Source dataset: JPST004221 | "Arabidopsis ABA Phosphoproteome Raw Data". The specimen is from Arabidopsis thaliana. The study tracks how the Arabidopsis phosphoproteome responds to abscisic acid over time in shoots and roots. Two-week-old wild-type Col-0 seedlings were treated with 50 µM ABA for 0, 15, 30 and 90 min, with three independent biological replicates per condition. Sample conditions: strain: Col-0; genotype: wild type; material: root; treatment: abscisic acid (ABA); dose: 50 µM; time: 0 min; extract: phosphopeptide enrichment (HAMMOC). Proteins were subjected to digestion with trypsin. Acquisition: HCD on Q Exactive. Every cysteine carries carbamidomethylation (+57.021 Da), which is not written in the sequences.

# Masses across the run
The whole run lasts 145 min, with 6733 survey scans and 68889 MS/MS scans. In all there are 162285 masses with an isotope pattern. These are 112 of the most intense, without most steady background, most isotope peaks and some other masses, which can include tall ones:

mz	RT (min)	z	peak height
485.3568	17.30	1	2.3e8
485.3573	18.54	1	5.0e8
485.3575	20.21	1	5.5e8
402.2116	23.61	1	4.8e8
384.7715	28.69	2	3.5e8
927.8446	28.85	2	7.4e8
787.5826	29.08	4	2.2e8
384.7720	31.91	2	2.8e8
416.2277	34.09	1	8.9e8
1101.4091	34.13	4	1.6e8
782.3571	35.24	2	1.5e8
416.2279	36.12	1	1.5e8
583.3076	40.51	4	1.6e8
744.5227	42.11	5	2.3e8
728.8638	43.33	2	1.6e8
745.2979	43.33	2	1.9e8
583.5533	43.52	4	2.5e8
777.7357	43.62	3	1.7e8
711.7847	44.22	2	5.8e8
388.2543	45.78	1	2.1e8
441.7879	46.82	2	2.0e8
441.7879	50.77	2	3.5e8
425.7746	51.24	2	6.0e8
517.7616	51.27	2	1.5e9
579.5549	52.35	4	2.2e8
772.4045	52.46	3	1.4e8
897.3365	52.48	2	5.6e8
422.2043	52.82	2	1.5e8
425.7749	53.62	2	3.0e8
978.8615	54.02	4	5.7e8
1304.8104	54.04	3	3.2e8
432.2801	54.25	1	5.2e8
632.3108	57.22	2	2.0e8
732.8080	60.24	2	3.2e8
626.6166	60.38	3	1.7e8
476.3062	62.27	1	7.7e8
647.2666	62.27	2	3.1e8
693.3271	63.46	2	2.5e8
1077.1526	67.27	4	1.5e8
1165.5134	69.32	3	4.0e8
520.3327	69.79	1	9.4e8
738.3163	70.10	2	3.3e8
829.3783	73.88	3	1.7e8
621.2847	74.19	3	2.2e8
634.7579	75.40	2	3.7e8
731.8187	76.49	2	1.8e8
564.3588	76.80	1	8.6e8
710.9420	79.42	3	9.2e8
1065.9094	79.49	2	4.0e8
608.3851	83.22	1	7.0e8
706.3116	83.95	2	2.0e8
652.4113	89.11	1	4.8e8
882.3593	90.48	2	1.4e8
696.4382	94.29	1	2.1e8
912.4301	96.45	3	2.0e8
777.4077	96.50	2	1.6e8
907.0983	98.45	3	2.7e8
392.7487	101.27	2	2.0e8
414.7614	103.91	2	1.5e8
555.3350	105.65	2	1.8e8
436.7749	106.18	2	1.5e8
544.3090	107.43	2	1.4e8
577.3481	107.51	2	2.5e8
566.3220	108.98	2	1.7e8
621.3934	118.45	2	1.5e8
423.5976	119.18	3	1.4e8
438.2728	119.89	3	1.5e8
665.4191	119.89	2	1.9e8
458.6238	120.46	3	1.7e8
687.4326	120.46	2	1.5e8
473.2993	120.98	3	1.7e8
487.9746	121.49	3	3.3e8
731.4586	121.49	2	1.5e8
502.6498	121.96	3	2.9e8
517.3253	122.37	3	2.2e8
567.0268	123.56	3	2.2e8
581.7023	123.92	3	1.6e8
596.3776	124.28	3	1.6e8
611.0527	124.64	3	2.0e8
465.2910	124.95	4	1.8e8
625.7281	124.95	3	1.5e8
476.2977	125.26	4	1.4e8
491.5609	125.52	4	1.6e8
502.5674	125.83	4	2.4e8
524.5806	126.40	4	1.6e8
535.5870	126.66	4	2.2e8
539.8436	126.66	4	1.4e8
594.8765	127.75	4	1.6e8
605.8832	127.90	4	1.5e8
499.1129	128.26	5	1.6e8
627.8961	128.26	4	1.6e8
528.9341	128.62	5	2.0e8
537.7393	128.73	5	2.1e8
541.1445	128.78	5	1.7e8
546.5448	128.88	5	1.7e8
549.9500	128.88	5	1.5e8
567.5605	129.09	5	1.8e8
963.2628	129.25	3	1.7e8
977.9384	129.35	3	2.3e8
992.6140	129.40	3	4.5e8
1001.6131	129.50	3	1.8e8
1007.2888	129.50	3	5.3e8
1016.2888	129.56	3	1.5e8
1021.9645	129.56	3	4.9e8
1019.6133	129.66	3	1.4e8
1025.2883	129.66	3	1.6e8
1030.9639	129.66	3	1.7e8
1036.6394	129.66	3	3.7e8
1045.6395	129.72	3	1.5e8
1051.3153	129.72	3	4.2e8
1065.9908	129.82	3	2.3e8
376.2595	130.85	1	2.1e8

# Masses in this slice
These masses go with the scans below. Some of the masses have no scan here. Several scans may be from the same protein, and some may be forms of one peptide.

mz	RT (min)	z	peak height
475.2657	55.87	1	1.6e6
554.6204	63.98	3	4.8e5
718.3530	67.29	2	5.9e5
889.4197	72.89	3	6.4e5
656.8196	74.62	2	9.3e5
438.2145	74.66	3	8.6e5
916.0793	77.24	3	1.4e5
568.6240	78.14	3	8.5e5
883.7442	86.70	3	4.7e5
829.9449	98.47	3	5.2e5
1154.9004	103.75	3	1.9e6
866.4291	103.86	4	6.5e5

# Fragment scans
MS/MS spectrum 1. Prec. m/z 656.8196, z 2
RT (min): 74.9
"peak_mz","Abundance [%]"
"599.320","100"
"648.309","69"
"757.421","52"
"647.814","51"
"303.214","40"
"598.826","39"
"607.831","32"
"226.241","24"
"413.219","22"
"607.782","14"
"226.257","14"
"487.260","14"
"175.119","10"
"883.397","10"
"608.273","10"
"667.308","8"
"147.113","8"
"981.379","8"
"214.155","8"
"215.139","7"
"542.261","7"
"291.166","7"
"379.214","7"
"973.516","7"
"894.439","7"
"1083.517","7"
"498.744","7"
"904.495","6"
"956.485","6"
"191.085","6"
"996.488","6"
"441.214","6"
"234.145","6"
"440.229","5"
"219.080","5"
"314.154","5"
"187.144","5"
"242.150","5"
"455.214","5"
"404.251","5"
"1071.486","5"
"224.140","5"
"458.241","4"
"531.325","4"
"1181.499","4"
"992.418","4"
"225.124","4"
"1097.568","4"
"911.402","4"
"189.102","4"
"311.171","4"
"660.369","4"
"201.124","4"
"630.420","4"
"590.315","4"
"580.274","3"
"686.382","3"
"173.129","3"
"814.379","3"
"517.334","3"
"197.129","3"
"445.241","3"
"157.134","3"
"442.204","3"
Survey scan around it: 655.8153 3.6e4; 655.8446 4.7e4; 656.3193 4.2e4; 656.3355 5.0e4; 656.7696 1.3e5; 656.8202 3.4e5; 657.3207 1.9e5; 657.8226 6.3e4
Suggested sequence: QLS(+79.97)FPELDKR
Match confidence: 0.99
Ion assignments: 648.31 is precursor-NH3++ | 757.42 is y6+ | 647.81 is precursor-H2O++ | 303.21 is y2+ | 607.83 is precursor-H3PO4++ | 487.26 is y8-H3PO4++ | 175.12 is y1+ | 214.16 is a2+ | 379.21 is y6++ | 973.52 is y8-H3PO4+ | 904.50 is y7+ | 242.15 is b2+ | 455.21 is int PELD | 1071.49 is y8+ | 224.14 is b2-H2O+ | 458.24 is b4-H3PO4+ | 531.33 is y4+ | 992.42 is b8-H2O+ | 225.12 is b2-NH3+ | 311.17 is b3-H3PO4+ | 660.37 is y5+

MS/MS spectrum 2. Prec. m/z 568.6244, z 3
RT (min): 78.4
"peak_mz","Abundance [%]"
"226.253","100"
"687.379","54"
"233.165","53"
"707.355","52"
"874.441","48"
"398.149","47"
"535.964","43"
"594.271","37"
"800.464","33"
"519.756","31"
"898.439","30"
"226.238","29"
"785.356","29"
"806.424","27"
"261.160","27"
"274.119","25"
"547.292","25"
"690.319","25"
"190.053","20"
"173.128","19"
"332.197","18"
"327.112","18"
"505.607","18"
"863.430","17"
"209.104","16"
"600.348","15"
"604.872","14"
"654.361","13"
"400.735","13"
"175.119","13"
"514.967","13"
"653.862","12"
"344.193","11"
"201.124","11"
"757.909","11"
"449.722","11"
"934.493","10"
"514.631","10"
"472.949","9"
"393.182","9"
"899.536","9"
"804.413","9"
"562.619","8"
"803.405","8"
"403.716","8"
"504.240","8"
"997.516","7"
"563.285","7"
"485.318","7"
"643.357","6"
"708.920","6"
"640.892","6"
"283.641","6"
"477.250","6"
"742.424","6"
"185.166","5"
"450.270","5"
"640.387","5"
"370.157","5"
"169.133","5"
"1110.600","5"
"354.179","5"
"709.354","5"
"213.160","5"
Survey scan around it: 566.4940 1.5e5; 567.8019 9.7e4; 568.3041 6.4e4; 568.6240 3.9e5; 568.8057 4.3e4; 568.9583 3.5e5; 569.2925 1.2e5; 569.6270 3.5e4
Suggested sequence: (+42.01)-M(+15.99)HAPVLVLSDS(+79.97)LKR
Match confidence: 0.98
Ion assignments: 687.38 is y6-H3PO4+ | 707.36 is b6+ | 398.15 is b3+ | 535.96 is precursor-H3PO4+++ | 594.27 is b5+ | 800.46 is y7-H3PO4+ | 898.44 is y7+ | 785.36 is y6+ | 806.42 is b7+ | 547.29 is y9-NH3++ | 190.05 is b1+ | 173.13 is int LS-CO | 327.11 is b2+ | 505.61 is y13+++ | 209.10 is int HA | 600.35 is y5-H3PO4+ | 604.87 is y11-H3PO4++ | 654.36 is y11++ isotope | 400.74 is y7-H3PO4++ | 175.12 is y1+ | 653.86 is y11++ | 344.19 is y6-H3PO4++ | 201.12 is int LS | 757.91 is y13++ | 449.72 is y7++ | 393.18 is y6++ | 899.54 is y8-H3PO4+ | 562.62 is precursor-H2O+++ | 403.72 is b7++ | 997.52 is y8+ | 485.32 is y4-H3PO4+ | 643.36 is b6-CH4SO+ | 708.92 is y13-H3PO4++ | 640.89 is y12-H3PO4++ isotope | 283.64 is y4-NH3++ | 742.42 is b7-CH4SO+ | 185.17 is int VL-CO | 450.27 is y8-H3PO4++ | 640.39 is y12-H3PO4++ | 370.16 is a3+ | 1110.60 is y9+ | 354.18 is b6++ | 213.16 is int VL

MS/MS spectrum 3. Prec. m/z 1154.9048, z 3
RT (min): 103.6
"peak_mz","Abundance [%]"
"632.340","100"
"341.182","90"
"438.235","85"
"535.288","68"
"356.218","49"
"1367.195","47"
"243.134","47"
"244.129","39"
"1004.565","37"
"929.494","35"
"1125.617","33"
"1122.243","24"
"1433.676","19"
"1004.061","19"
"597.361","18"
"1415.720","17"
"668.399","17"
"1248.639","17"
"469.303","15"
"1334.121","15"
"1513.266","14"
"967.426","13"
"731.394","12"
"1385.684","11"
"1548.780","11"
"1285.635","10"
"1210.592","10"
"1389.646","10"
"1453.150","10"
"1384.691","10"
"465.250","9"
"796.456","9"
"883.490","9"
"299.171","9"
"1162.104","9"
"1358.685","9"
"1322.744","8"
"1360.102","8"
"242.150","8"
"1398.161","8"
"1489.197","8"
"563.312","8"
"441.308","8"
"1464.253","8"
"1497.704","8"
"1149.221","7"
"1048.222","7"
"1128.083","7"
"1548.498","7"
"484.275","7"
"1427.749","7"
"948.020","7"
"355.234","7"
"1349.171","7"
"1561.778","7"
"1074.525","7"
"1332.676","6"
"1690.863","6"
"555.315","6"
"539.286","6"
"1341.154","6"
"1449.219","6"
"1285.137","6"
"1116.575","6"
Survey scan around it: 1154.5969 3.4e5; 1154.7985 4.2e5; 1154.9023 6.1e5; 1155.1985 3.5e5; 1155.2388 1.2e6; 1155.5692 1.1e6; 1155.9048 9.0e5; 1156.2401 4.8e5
Suggested sequence: LELLQAQSCPDAITNHVHLLQNPAS(+79.97)PPPPPQ
Match confidence: 0.99
Ion assignments: 632.34 is y6+ | 341.18 is y3+ | 438.24 is y4+ | 535.29 is y5+ | 356.22 is b3+ | 1367.20 is b25-H3PO4++ | 243.13 is b2+ | 244.13 is y2+ | 1122.24 is precursor-H3PO4+++ | 1433.68 is y26++ | 597.36 is b5+ | 1415.72 is b26-H3PO4++ | 668.40 is b6+ | 1248.64 is b22++ | 469.30 is b4+ | 1334.12 is y24++ | 967.43 is y9+ | 1285.64 is y24-H3PO4++ isotope | 1210.59 is y22++ | 1389.65 is y25-NH3++ | 1384.69 is y26-H3PO4++ | 796.46 is b7+ | 883.49 is b8+ | 242.15 is int LQ | 1398.16 is y25++ | 1489.20 is y27-NH3++ | 441.31 is a4+ | 1464.25 is b27-H3PO4++ | 1497.70 is y27++ | 1149.22 is precursor-NH3+++ | 484.28 is int ELLQ | 355.23 is int LLQ | 1349.17 is y25-H3PO4++ | 1332.68 is b24++ | 1285.14 is y24-H3PO4++

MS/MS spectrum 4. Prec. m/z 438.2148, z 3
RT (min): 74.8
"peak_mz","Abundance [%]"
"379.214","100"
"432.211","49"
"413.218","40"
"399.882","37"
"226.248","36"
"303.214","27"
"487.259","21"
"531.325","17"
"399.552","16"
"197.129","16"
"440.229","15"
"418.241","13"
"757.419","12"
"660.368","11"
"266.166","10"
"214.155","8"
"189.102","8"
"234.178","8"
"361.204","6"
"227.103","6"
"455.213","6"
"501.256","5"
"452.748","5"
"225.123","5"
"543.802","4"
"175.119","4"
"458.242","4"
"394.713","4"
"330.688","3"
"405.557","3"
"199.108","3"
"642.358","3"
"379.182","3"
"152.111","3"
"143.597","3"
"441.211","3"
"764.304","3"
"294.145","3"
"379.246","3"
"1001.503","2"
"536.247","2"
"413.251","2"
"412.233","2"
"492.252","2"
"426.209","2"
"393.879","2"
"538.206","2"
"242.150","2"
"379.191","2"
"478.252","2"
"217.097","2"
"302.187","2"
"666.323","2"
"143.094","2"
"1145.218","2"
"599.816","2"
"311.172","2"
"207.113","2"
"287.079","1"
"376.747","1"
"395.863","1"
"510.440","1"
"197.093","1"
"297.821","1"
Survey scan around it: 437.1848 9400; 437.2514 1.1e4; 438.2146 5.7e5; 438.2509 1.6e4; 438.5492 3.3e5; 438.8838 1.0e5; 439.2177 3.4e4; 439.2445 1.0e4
The same neutral mass as scan 1, at another charge and at about the same time. Recurring here: scan 1's b2+, y1+, y2+, y4+, y5+, y6+ and y6++.
Suggested sequence: QLS(+79.97)FPELDKR
Match confidence: 0.99
Ion assignments: 379.21 is y6++ | 432.21 is precursor-H2O+++ | 303.21 is y2+ | 487.26 is y8-H3PO4++ | 531.33 is y4+ | 418.24 is y3+ | 757.42 is y6+ | 660.37 is y5+ | 266.17 is y4++ | 214.16 is a2+ | 227.10 is int PE | 455.21 is int PELD | 452.75 is y7++ | 225.12 is b2-NH3+ | 543.80 is y9-H3PO4++ | 175.12 is y1+ | 458.24 is b4-H3PO4+ | 330.69 is y5++ | 405.56 is precursor-H3PO4+++ | 199.11 is int PE-CO | 642.36 is y5-H2O+ | 152.11 is y2++ | 143.60 is y2-NH3++ | 764.30 is b6-H2O+ | 536.25 is y8++ | 538.21 is b4-H2O+ | 242.15 is b2+ | 311.17 is b3-H3PO4+

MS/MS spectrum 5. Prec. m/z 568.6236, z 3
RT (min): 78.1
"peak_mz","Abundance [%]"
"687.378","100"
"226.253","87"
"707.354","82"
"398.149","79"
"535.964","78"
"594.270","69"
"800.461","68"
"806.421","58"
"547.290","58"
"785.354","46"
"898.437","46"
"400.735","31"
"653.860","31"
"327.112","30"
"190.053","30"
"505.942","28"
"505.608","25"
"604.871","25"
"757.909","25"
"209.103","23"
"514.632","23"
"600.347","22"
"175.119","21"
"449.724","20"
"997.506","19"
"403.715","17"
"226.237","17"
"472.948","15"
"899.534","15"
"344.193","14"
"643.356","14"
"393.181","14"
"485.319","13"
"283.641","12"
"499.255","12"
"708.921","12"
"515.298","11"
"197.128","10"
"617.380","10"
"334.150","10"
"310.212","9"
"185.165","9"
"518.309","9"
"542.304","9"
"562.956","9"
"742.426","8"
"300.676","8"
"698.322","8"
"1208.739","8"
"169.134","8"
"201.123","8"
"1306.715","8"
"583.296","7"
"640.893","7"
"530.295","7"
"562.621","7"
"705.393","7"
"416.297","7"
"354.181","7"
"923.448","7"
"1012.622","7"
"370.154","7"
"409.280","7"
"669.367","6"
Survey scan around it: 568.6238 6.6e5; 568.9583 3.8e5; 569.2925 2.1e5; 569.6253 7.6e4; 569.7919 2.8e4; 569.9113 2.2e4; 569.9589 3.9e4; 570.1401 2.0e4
Same precursor as scan 2 and at about the same time. Recurring here: that scan's y6+, y6++, y7+, y7++, y8+, y11++, y13++ and y13+++.
Suggested sequence: (+42.01)-M(+15.99)HAPVLVLSDS(+79.97)LKR
Match confidence: 0.99
Ion assignments: 687.38 is y6-H3PO4+ | 707.35 is b6+ | 398.15 is b3+ | 535.96 is precursor-H3PO4+++ | 594.27 is b5+ | 800.46 is y7-H3PO4+ | 806.42 is b7+ | 547.29 is y9-NH3++ | 785.35 is y6+ | 898.44 is y7+ | 400.74 is y7-H3PO4++ | 653.86 is y11++ | 327.11 is b2+ | 190.05 is b1+ | 505.94 is y13+++ isotope | 505.61 is y13+++ | 604.87 is y11-H3PO4++ | 757.91 is y13++ | 209.10 is int HA | 600.35 is y5-H3PO4+ | 175.12 is y1+ | 449.72 is y7++ | 997.51 is y8+ | 403.72 is b7++ | 899.53 is y8-H3PO4+ | 344.19 is y6-H3PO4++ | 643.36 is b6-CH4SO+ | 393.18 is y6++ | 485.32 is y4-H3PO4+ | 283.64 is y4-NH3++ | 499.26 is y8++ | 708.92 is y13-H3PO4++ | 197.13 is int PV | 334.15 is b3-CH4SO+ | 310.21 is int PVL | 562.96 is precursor-H2O+++ isotope | 742.43 is b7-CH4SO+ | 300.68 is y5-H3PO4++ | 698.32 is y5+ | 1208.74 is y11-H3PO4+ | 169.13 is int PV-CO | 201.12 is int LS | 1306.72 is y11+ | 583.30 is y4+ | 562.62 is precursor-H2O+++ | 416.30 is y3+ | 354.18 is b6++ | 1012.62 is y9-H3PO4+ | 370.15 is a3+ | 409.28 is int PVLV

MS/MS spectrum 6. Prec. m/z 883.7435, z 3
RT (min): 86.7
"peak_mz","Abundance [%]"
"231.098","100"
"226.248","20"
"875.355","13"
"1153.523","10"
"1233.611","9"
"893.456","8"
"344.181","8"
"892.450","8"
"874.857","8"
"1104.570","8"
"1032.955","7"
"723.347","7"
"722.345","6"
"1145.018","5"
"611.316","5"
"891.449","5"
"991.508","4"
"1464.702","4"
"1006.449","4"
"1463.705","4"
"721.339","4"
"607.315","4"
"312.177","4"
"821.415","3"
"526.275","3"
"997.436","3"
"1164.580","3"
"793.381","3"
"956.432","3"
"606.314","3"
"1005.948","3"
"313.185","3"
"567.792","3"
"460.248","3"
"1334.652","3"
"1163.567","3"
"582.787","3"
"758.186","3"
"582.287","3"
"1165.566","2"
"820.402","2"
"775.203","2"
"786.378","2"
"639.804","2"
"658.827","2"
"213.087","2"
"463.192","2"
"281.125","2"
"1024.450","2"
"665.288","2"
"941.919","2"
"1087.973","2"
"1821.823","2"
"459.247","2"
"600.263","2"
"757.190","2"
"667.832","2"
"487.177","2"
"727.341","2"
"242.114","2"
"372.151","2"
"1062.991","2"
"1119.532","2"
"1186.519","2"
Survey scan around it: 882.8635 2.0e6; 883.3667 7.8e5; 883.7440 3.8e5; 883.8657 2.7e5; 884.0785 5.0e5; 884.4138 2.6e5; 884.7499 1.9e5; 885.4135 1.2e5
Suggested sequence: (-17.03)-QAPGSGPSKPTIETEGDADNEQILPD
Match confidence: 0.90
Ion assignments: 231.10 is y2+ | 1153.52 is b23++ | 1233.61 is b13+ | 344.18 is y3+ | 1104.57 is b12+ | 1032.96 is b21++ | 723.35 is b15-H2O++ | 1145.02 is b23-NH3++ | 1464.70 is b15+ isotope | 1463.71 is b15+ | 997.44 is y9-NH3+ | 793.38 is b9+ | 313.19 is int PSK | 1334.65 is b14+ | 658.83 is b14-H2O++ | 213.09 is y2-H2O+ | 463.19 is b6-H2O+ | 1024.45 is b21-NH3++ | 665.29 is b8+ | 1087.97 is b22-H2O++ | 1821.82 is b19+ | 667.83 is b14++ | 487.18 is int DNEQ | 242.11 is int PGS | 372.15 is int NEQ | 1186.52 is y11+

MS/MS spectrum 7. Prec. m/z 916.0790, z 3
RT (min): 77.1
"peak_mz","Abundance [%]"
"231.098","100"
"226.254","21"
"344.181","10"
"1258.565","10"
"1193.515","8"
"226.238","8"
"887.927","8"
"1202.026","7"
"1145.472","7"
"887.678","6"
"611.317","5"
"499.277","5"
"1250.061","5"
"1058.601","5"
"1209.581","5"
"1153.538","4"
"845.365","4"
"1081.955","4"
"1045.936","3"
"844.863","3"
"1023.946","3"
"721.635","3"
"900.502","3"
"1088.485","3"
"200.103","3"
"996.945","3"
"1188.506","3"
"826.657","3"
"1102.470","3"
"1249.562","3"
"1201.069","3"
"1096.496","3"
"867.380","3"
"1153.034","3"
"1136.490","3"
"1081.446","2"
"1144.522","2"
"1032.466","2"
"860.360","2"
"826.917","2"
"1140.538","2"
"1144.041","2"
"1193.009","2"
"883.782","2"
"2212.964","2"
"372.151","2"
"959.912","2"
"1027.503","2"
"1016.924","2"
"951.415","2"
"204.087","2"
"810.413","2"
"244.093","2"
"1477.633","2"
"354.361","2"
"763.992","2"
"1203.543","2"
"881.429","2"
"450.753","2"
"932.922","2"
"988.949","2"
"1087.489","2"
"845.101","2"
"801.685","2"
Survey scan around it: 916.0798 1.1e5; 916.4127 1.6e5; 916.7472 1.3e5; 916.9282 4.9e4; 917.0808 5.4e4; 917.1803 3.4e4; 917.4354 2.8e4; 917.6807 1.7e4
Suggested sequence: QAPGSGPSKPT(+79.97)IETEGDADNEQILPD
Match confidence: 0.45
Close rivals: QAPGS(+79.97)GPSKPTIETEGDADNEQILPD, 0.25; QAPGSGPSKPTIET(+79.97)EGDADNEQILPD, 0.10; QAPGSGPS(+79.97)KPTIETEGDADNEQILPD, 0.10
Positional isomers that this scan does not fully resolve.
Ion assignments (best match): 231.10 is y2+ | 344.18 is y3+ | 1258.57 is b24++ | 1193.52 is b23-NH3++ | 1202.03 is b23++ | 1145.47 is b22++ | 1250.06 is b24-NH3++ | 1209.58 is b24-H3PO4++ | 1153.54 is b23-H3PO4++ isotope | 1081.96 is b21++ isotope | 1023.95 is y18-H2O++ | 1088.49 is b11+ | 200.10 is b2+ | 1188.51 is y22-NH3++ | 1249.56 is b24-H2O++ | 1096.50 is b22-H3PO4++ | 1153.03 is b23-H3PO4++ | 1136.49 is b22-H2O++ | 1081.45 is b21++ | 1144.52 is y21-H2O++ | 1032.47 is b21-H3PO4++ | 1193.01 is b23-H2O++ | 372.15 is int NEQ | 959.91 is b19++ | 1016.92 is b20++ | 810.41 is b9+ | 244.09 is int NE

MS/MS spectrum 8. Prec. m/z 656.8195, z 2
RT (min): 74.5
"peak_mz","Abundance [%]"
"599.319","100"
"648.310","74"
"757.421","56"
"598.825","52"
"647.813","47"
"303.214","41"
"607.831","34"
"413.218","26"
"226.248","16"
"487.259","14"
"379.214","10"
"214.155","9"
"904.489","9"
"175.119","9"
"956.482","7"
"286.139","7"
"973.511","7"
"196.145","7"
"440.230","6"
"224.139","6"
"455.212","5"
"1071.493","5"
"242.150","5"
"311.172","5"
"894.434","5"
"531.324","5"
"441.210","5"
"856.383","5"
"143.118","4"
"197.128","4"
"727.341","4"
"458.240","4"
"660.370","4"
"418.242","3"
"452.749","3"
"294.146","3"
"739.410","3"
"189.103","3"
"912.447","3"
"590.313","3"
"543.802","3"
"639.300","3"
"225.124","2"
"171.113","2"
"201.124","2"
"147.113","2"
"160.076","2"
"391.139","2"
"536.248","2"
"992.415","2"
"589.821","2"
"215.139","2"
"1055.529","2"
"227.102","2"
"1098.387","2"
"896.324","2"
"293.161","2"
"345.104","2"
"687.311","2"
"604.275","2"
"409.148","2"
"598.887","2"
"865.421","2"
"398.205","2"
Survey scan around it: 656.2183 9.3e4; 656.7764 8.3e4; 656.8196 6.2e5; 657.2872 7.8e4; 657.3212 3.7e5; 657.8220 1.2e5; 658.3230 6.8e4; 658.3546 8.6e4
The same precursor as scan 1 and at about the same time. The peaks in common include that scan's y1+, y2+, y4+, y5+, y6+, y6++, y7+ and y8+.
Suggested sequence: QLS(+79.97)FPELDKR
Match confidence: 0.99
Ion assignments: 648.31 is precursor-NH3++ | 757.42 is y6+ | 647.81 is precursor-H2O++ | 303.21 is y2+ | 607.83 is precursor-H3PO4++ | 487.26 is y8-H3PO4++ | 379.21 is y6++ | 214.16 is a2+ | 904.49 is y7+ | 175.12 is y1+ | 973.51 is y8-H3PO4+ | 224.14 is b2-H2O+ | 455.21 is int PELD | 1071.49 is y8+ | 242.15 is b2+ | 311.17 is b3-H3PO4+ | 531.32 is y4+ | 458.24 is b4-H3PO4+ | 660.37 is y5+ | 418.24 is y3+ | 452.75 is y7++ | 739.41 is y6-H2O+ | 912.45 is b8-H3PO4+ | 543.80 is y9-H3PO4++ | 225.12 is b2-NH3+ | 391.14 is b3-H2O+ | 536.25 is y8++ | 992.42 is b8-H2O+ | 227.10 is int PE | 409.15 is b3+

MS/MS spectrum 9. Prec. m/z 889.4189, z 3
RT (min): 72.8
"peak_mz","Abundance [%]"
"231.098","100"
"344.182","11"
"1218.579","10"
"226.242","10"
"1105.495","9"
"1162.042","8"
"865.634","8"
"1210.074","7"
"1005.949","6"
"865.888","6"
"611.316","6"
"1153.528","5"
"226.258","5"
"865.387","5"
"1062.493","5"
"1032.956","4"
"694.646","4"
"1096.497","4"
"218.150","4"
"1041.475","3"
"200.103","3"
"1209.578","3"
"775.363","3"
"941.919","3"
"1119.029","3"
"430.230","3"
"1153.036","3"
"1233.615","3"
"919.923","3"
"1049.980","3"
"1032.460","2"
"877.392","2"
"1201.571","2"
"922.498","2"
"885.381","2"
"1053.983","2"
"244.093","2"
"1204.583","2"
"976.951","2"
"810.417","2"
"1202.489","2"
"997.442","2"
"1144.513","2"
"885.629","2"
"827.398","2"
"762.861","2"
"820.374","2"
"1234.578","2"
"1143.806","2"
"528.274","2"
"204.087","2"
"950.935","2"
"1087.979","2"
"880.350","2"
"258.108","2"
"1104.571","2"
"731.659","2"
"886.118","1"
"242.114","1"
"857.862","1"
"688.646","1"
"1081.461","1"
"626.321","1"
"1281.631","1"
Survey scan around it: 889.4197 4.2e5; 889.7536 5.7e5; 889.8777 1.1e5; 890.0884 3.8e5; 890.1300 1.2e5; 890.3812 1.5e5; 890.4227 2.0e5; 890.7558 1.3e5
Relative to scan 6, this peptide measures about 17.03 Da heavier. The peaks in common include that scan's y2+ and y3+. Moved by the same mass, divided by the ion's charge: scan 6's b9+ to 810.42, b21++ to 1041.48, b23++ to 1162.04.
Suggested sequence: QAPGSGPSKPTIETEGDADNEQILPD
Match confidence: 0.90
Ion assignments: 231.10 is y2+ | 344.18 is y3+ | 1218.58 is b24++ | 1105.50 is b22++ | 1162.04 is b23++ | 1210.07 is b24-NH3++ | 1153.53 is b23-NH3++ | 1032.96 is b21-NH3++ | 1096.50 is b22-H2O++ | 1041.48 is b21++ | 200.10 is b2+ | 1209.58 is b24-H2O++ | 1153.04 is b23-H2O++ | 1233.62 is b13-NH3+ | 919.92 is b19++ | 1032.46 is b21-H2O++ | 244.09 is int NE | 976.95 is b20++ | 810.42 is b9+ | 997.44 is y9-NH3+ | 258.11 is int EQ | 1104.57 is b12-NH3+ | 242.11 is int PGS

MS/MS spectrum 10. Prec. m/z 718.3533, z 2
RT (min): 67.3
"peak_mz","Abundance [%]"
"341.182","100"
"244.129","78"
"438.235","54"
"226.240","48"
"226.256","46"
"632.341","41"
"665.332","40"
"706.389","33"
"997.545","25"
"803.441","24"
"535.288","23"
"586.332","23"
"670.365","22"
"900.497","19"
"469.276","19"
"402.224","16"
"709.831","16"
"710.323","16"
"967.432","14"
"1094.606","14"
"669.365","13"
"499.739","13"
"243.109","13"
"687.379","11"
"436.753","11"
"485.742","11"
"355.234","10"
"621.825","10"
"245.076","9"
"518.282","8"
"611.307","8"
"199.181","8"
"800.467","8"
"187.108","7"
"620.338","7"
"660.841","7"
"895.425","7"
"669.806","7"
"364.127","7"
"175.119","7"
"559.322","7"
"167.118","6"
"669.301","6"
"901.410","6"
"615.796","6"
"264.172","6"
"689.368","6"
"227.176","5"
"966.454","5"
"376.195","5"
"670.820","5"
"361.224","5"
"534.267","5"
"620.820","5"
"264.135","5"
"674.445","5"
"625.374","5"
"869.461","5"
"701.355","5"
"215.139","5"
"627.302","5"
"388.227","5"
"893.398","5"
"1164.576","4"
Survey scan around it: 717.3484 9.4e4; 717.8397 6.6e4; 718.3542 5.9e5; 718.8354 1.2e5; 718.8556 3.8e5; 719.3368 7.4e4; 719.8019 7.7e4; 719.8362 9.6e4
Relative to scan 3, this peptide measures about 2027.00 Da lighter. Recurring here: that scan's y2+, y3+, y4+, y5+, y6+ and y9+.
Suggested sequence: LLQNPAS(+79.97)PPPPPQ
Match confidence: 0.99
Ion assignments: 341.18 is y3+ | 244.13 is y2+ | 438.24 is y4+ | 632.34 is y6+ | 706.39 is b7-H3PO4+ | 997.55 is b10-H3PO4+ | 803.44 is b8-H3PO4+ | 535.29 is y5+ | 900.50 is b9-H3PO4+ | 469.28 is b4+ | 967.43 is y9+ | 1094.61 is b11-H3PO4+ | 669.37 is precursor-H3PO4++ | 243.11 is int QN | 355.23 is b3+ | 199.18 is a2+ | 620.34 is b6-NH3+ | 901.41 is b8+ | 227.18 is b2+ | 701.36 is y7-H3PO4+

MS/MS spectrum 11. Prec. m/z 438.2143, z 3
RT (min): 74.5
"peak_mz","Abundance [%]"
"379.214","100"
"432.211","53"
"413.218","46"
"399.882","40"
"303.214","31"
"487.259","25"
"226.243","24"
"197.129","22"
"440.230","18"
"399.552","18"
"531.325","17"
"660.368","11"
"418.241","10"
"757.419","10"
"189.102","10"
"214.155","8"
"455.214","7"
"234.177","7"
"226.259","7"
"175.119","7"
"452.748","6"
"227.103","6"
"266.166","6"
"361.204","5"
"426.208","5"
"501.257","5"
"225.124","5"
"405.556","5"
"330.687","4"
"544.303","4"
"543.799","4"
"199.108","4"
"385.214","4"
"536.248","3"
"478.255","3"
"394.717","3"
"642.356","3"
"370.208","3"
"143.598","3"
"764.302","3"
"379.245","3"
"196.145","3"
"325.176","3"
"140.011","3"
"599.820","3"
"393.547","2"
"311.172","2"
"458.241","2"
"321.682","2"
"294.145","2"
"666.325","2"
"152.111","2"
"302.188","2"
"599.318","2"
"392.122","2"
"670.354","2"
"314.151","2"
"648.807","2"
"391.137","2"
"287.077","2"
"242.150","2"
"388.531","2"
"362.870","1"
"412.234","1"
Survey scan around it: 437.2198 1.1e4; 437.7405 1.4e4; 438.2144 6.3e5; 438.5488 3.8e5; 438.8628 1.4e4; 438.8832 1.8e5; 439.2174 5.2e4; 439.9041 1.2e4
The same precursor as scan 4 and at about the same time. Shared peaks include that scan's y4+, y4++, y5+, y5++, y6+, y6++, y7++ and y8++.
Suggested sequence: QLS(+79.97)FPELDKR
Match confidence: 0.99
Ion assignments: 379.21 is y6++ | 432.21 is precursor-H2O+++ | 303.21 is y2+ | 487.26 is y8-H3PO4++ | 531.33 is y4+ | 660.37 is y5+ | 418.24 is y3+ | 757.42 is y6+ | 214.16 is a2+ | 455.21 is int PELD | 175.12 is y1+ | 452.75 is y7++ | 227.10 is int PE | 266.17 is y4++ | 225.12 is b2-NH3+ | 405.56 is precursor-H3PO4+++ | 330.69 is y5++ | 544.30 is y9-H3PO4++ isotope | 543.80 is y9-H3PO4++ | 199.11 is int PE-CO | 536.25 is y8++ | 642.36 is y5-H2O+ | 370.21 is y6-H2O++ | 143.60 is y2-NH3++ | 764.30 is b6-H2O+ | 311.17 is b3-H3PO4+ | 458.24 is b4-H3PO4+ | 321.68 is y5-H2O++ | 152.11 is y2++ | 392.12 is b3-NH3+ | 391.14 is b3-H2O+ | 242.15 is b2+

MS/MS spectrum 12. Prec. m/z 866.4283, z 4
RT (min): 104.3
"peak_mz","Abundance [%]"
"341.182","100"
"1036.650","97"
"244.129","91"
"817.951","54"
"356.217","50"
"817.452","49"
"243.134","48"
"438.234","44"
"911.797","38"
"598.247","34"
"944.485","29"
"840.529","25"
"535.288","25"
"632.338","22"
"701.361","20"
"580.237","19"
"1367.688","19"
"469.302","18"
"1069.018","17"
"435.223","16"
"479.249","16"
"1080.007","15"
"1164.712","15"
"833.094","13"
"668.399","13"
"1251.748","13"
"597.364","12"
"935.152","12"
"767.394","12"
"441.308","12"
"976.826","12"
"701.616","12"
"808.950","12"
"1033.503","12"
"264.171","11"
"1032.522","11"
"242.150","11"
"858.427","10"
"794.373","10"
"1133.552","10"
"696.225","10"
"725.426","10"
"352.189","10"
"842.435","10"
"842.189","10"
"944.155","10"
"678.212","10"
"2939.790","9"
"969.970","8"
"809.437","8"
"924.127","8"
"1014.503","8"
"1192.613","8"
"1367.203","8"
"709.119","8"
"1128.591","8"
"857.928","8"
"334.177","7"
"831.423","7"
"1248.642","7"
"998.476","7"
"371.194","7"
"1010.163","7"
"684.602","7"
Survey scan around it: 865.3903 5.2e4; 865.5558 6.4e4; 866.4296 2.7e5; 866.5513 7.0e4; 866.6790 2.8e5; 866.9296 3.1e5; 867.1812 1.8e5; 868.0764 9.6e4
The same neutral mass as scan 3, at another charge. The peaks in common include that scan's b5+, b6+, b22++, y2+, y3+, y4+, y5+ and y6+.
Suggested sequence: LELLQAQSCPDAITNHVHLLQNPAS(+79.97)PPPPPQ
Match confidence: 0.90
Ion assignments: 341.18 is y3+ | 244.13 is y2+ | 356.22 is b3+ | 243.13 is b2+ | 438.23 is y4+ | 535.29 is y5+ | 632.34 is y6+ | 701.36 is y7-H3PO4+ | 469.30 is b4+ | 668.40 is b6+ | 597.36 is b5+ | 441.31 is a4+ | 1014.50 is b18++ | 1367.20 is b25-H3PO4++ | 1248.64 is b22++

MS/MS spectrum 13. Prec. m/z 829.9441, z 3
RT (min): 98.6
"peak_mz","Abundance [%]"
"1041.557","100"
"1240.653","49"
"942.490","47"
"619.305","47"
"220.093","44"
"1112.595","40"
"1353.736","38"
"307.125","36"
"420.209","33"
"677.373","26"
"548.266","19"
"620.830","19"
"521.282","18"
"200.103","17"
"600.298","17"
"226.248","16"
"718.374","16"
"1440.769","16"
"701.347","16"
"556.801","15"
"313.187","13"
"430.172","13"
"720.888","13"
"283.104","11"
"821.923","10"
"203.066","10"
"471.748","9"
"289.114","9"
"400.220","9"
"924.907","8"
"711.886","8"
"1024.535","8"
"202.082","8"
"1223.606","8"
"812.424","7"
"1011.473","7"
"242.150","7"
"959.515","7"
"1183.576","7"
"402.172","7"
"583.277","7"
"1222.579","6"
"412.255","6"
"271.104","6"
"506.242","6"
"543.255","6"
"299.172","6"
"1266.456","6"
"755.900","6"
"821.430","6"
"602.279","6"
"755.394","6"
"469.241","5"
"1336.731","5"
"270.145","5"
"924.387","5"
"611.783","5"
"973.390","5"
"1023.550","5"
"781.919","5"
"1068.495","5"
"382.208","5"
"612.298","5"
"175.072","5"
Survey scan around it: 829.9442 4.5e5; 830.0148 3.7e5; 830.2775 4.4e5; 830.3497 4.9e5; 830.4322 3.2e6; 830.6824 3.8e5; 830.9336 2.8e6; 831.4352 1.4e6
Suggested sequence: no reliable match
Seems to contain ions of: KEDNLTQLVAQLSSN (2+, m/z 830.43): 220.09 is y2+ | 307.13 is y3+ | 420.21 is y4+ | 548.27 is y5+ | 600.30 is b5+ | 619.31 is y6+ | 701.35 is b6+ | 718.37 is y7+ | 942.49 is b8+ | 959.52 is y9+ | 1041.56 is b9+ | 1112.60 is b10+ | 1240.65 is b11+ | 1353.74 is b12+ | 1440.77 is b13+

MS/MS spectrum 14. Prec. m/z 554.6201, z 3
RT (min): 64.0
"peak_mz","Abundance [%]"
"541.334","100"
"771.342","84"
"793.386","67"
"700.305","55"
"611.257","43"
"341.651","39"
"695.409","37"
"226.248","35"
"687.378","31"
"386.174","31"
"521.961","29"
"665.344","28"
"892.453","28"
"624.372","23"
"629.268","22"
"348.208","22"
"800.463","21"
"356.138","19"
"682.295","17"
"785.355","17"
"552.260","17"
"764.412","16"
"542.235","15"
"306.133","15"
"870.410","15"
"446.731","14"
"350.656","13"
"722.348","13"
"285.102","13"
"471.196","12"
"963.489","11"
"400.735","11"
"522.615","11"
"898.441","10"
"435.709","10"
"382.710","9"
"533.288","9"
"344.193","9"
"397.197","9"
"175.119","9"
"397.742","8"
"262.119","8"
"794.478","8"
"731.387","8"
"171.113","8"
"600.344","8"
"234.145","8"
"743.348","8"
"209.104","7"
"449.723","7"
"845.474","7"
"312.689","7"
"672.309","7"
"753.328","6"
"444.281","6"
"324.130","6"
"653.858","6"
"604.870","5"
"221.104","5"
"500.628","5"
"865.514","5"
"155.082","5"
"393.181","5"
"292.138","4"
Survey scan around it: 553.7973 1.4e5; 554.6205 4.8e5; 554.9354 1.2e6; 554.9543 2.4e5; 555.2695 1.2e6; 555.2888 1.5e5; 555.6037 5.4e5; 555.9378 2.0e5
Relative to scan 5, the neutral mass is about 42.01 Da lighter. The peaks in common include scan 5's y1+, y6+, y6++, y7+, y7++ and y11++. Shifted by that mass: scan 5's b2+ to 285.10, b3+ to 356.14, b5+ to 552.26, b6+ to 665.34, b7+ to 764.41.
Suggested sequence: M(+15.99)HAPVLVLSDS(+79.97)LKR
Match confidence: 0.85
Close rivals: M(+15.99)HAPVLVLS(+79.97)DSLKR, 0.15
Positional isomers that this scan does not fully resolve.
Ion assignments (best match): 687.38 is y6-H3PO4+ | 521.96 is precursor-H3PO4+++ | 665.34 is b6+ | 800.46 is y7-H3PO4+ | 356.14 is b3+ | 785.36 is y6+ | 552.26 is b5+ | 764.41 is b7+ | 285.10 is b2+ | 400.74 is y7-H3PO4++ | 898.44 is y7+ | 382.71 is b7++ | 533.29 is precursor-CH4SO+++ | 344.19 is y6-H3PO4++ | 175.12 is y1+ | 600.34 is y5-H3PO4+ | 449.72 is y7++ | 653.86 is y11++ | 604.87 is y11-H3PO4++ | 221.10 is b2-CH4SO+ | 393.18 is y6++ | 292.14 is b3-CH4SO+

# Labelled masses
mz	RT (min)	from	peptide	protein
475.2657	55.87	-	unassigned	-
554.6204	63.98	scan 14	M(+15.99)HAPVLVLSDS(+79.97)LKR (site uncertain)	CCT3
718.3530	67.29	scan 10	LLQNPAS(+79.97)PPPPPQ	DXO1
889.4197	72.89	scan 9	QAPGSGPSKPTIETEGDADNEQILPD	CCT3
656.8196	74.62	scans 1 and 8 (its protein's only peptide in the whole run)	QLS(+79.97)FPELDKR	MQB2.23 (rests on one peptide)
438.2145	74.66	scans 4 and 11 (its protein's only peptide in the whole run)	QLS(+79.97)FPELDKR	MQB2.23 (rests on one peptide)
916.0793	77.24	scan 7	QAPGSGPSKPT(+79.97)IETEGDADNEQILPD (site uncertain)	CCT3
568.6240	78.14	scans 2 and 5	(+42.01)-M(+15.99)HAPVLVLSDS(+79.97)LKR	CCT3
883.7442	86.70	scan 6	(-17.03)-QAPGSGPSKPTIETEGDADNEQILPD	CCT3
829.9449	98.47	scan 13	unassigned	-
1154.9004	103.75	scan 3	LELLQAQSCPDAITNHVHLLQNPAS(+79.97)PPPPPQ	DXO1
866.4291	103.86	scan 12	LELLQAQSCPDAITNHVHLLQNPAS(+79.97)PPPPPQ	DXO1

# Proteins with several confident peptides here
- Scans 2, 5, 6, 7, 9 and 14: 2 peptides of T-complex protein 1 subunit gamma (CCT3, Q84WV1). These scans cover residues 1-14 and 530-555 of its 555 residues.
- Scans 3, 10 and 12: 2 peptides of NAD-capped RNA hydrolase DXO1 (DXO1, Q8RY73). These scans cover residues 514-544 of its 544 residues.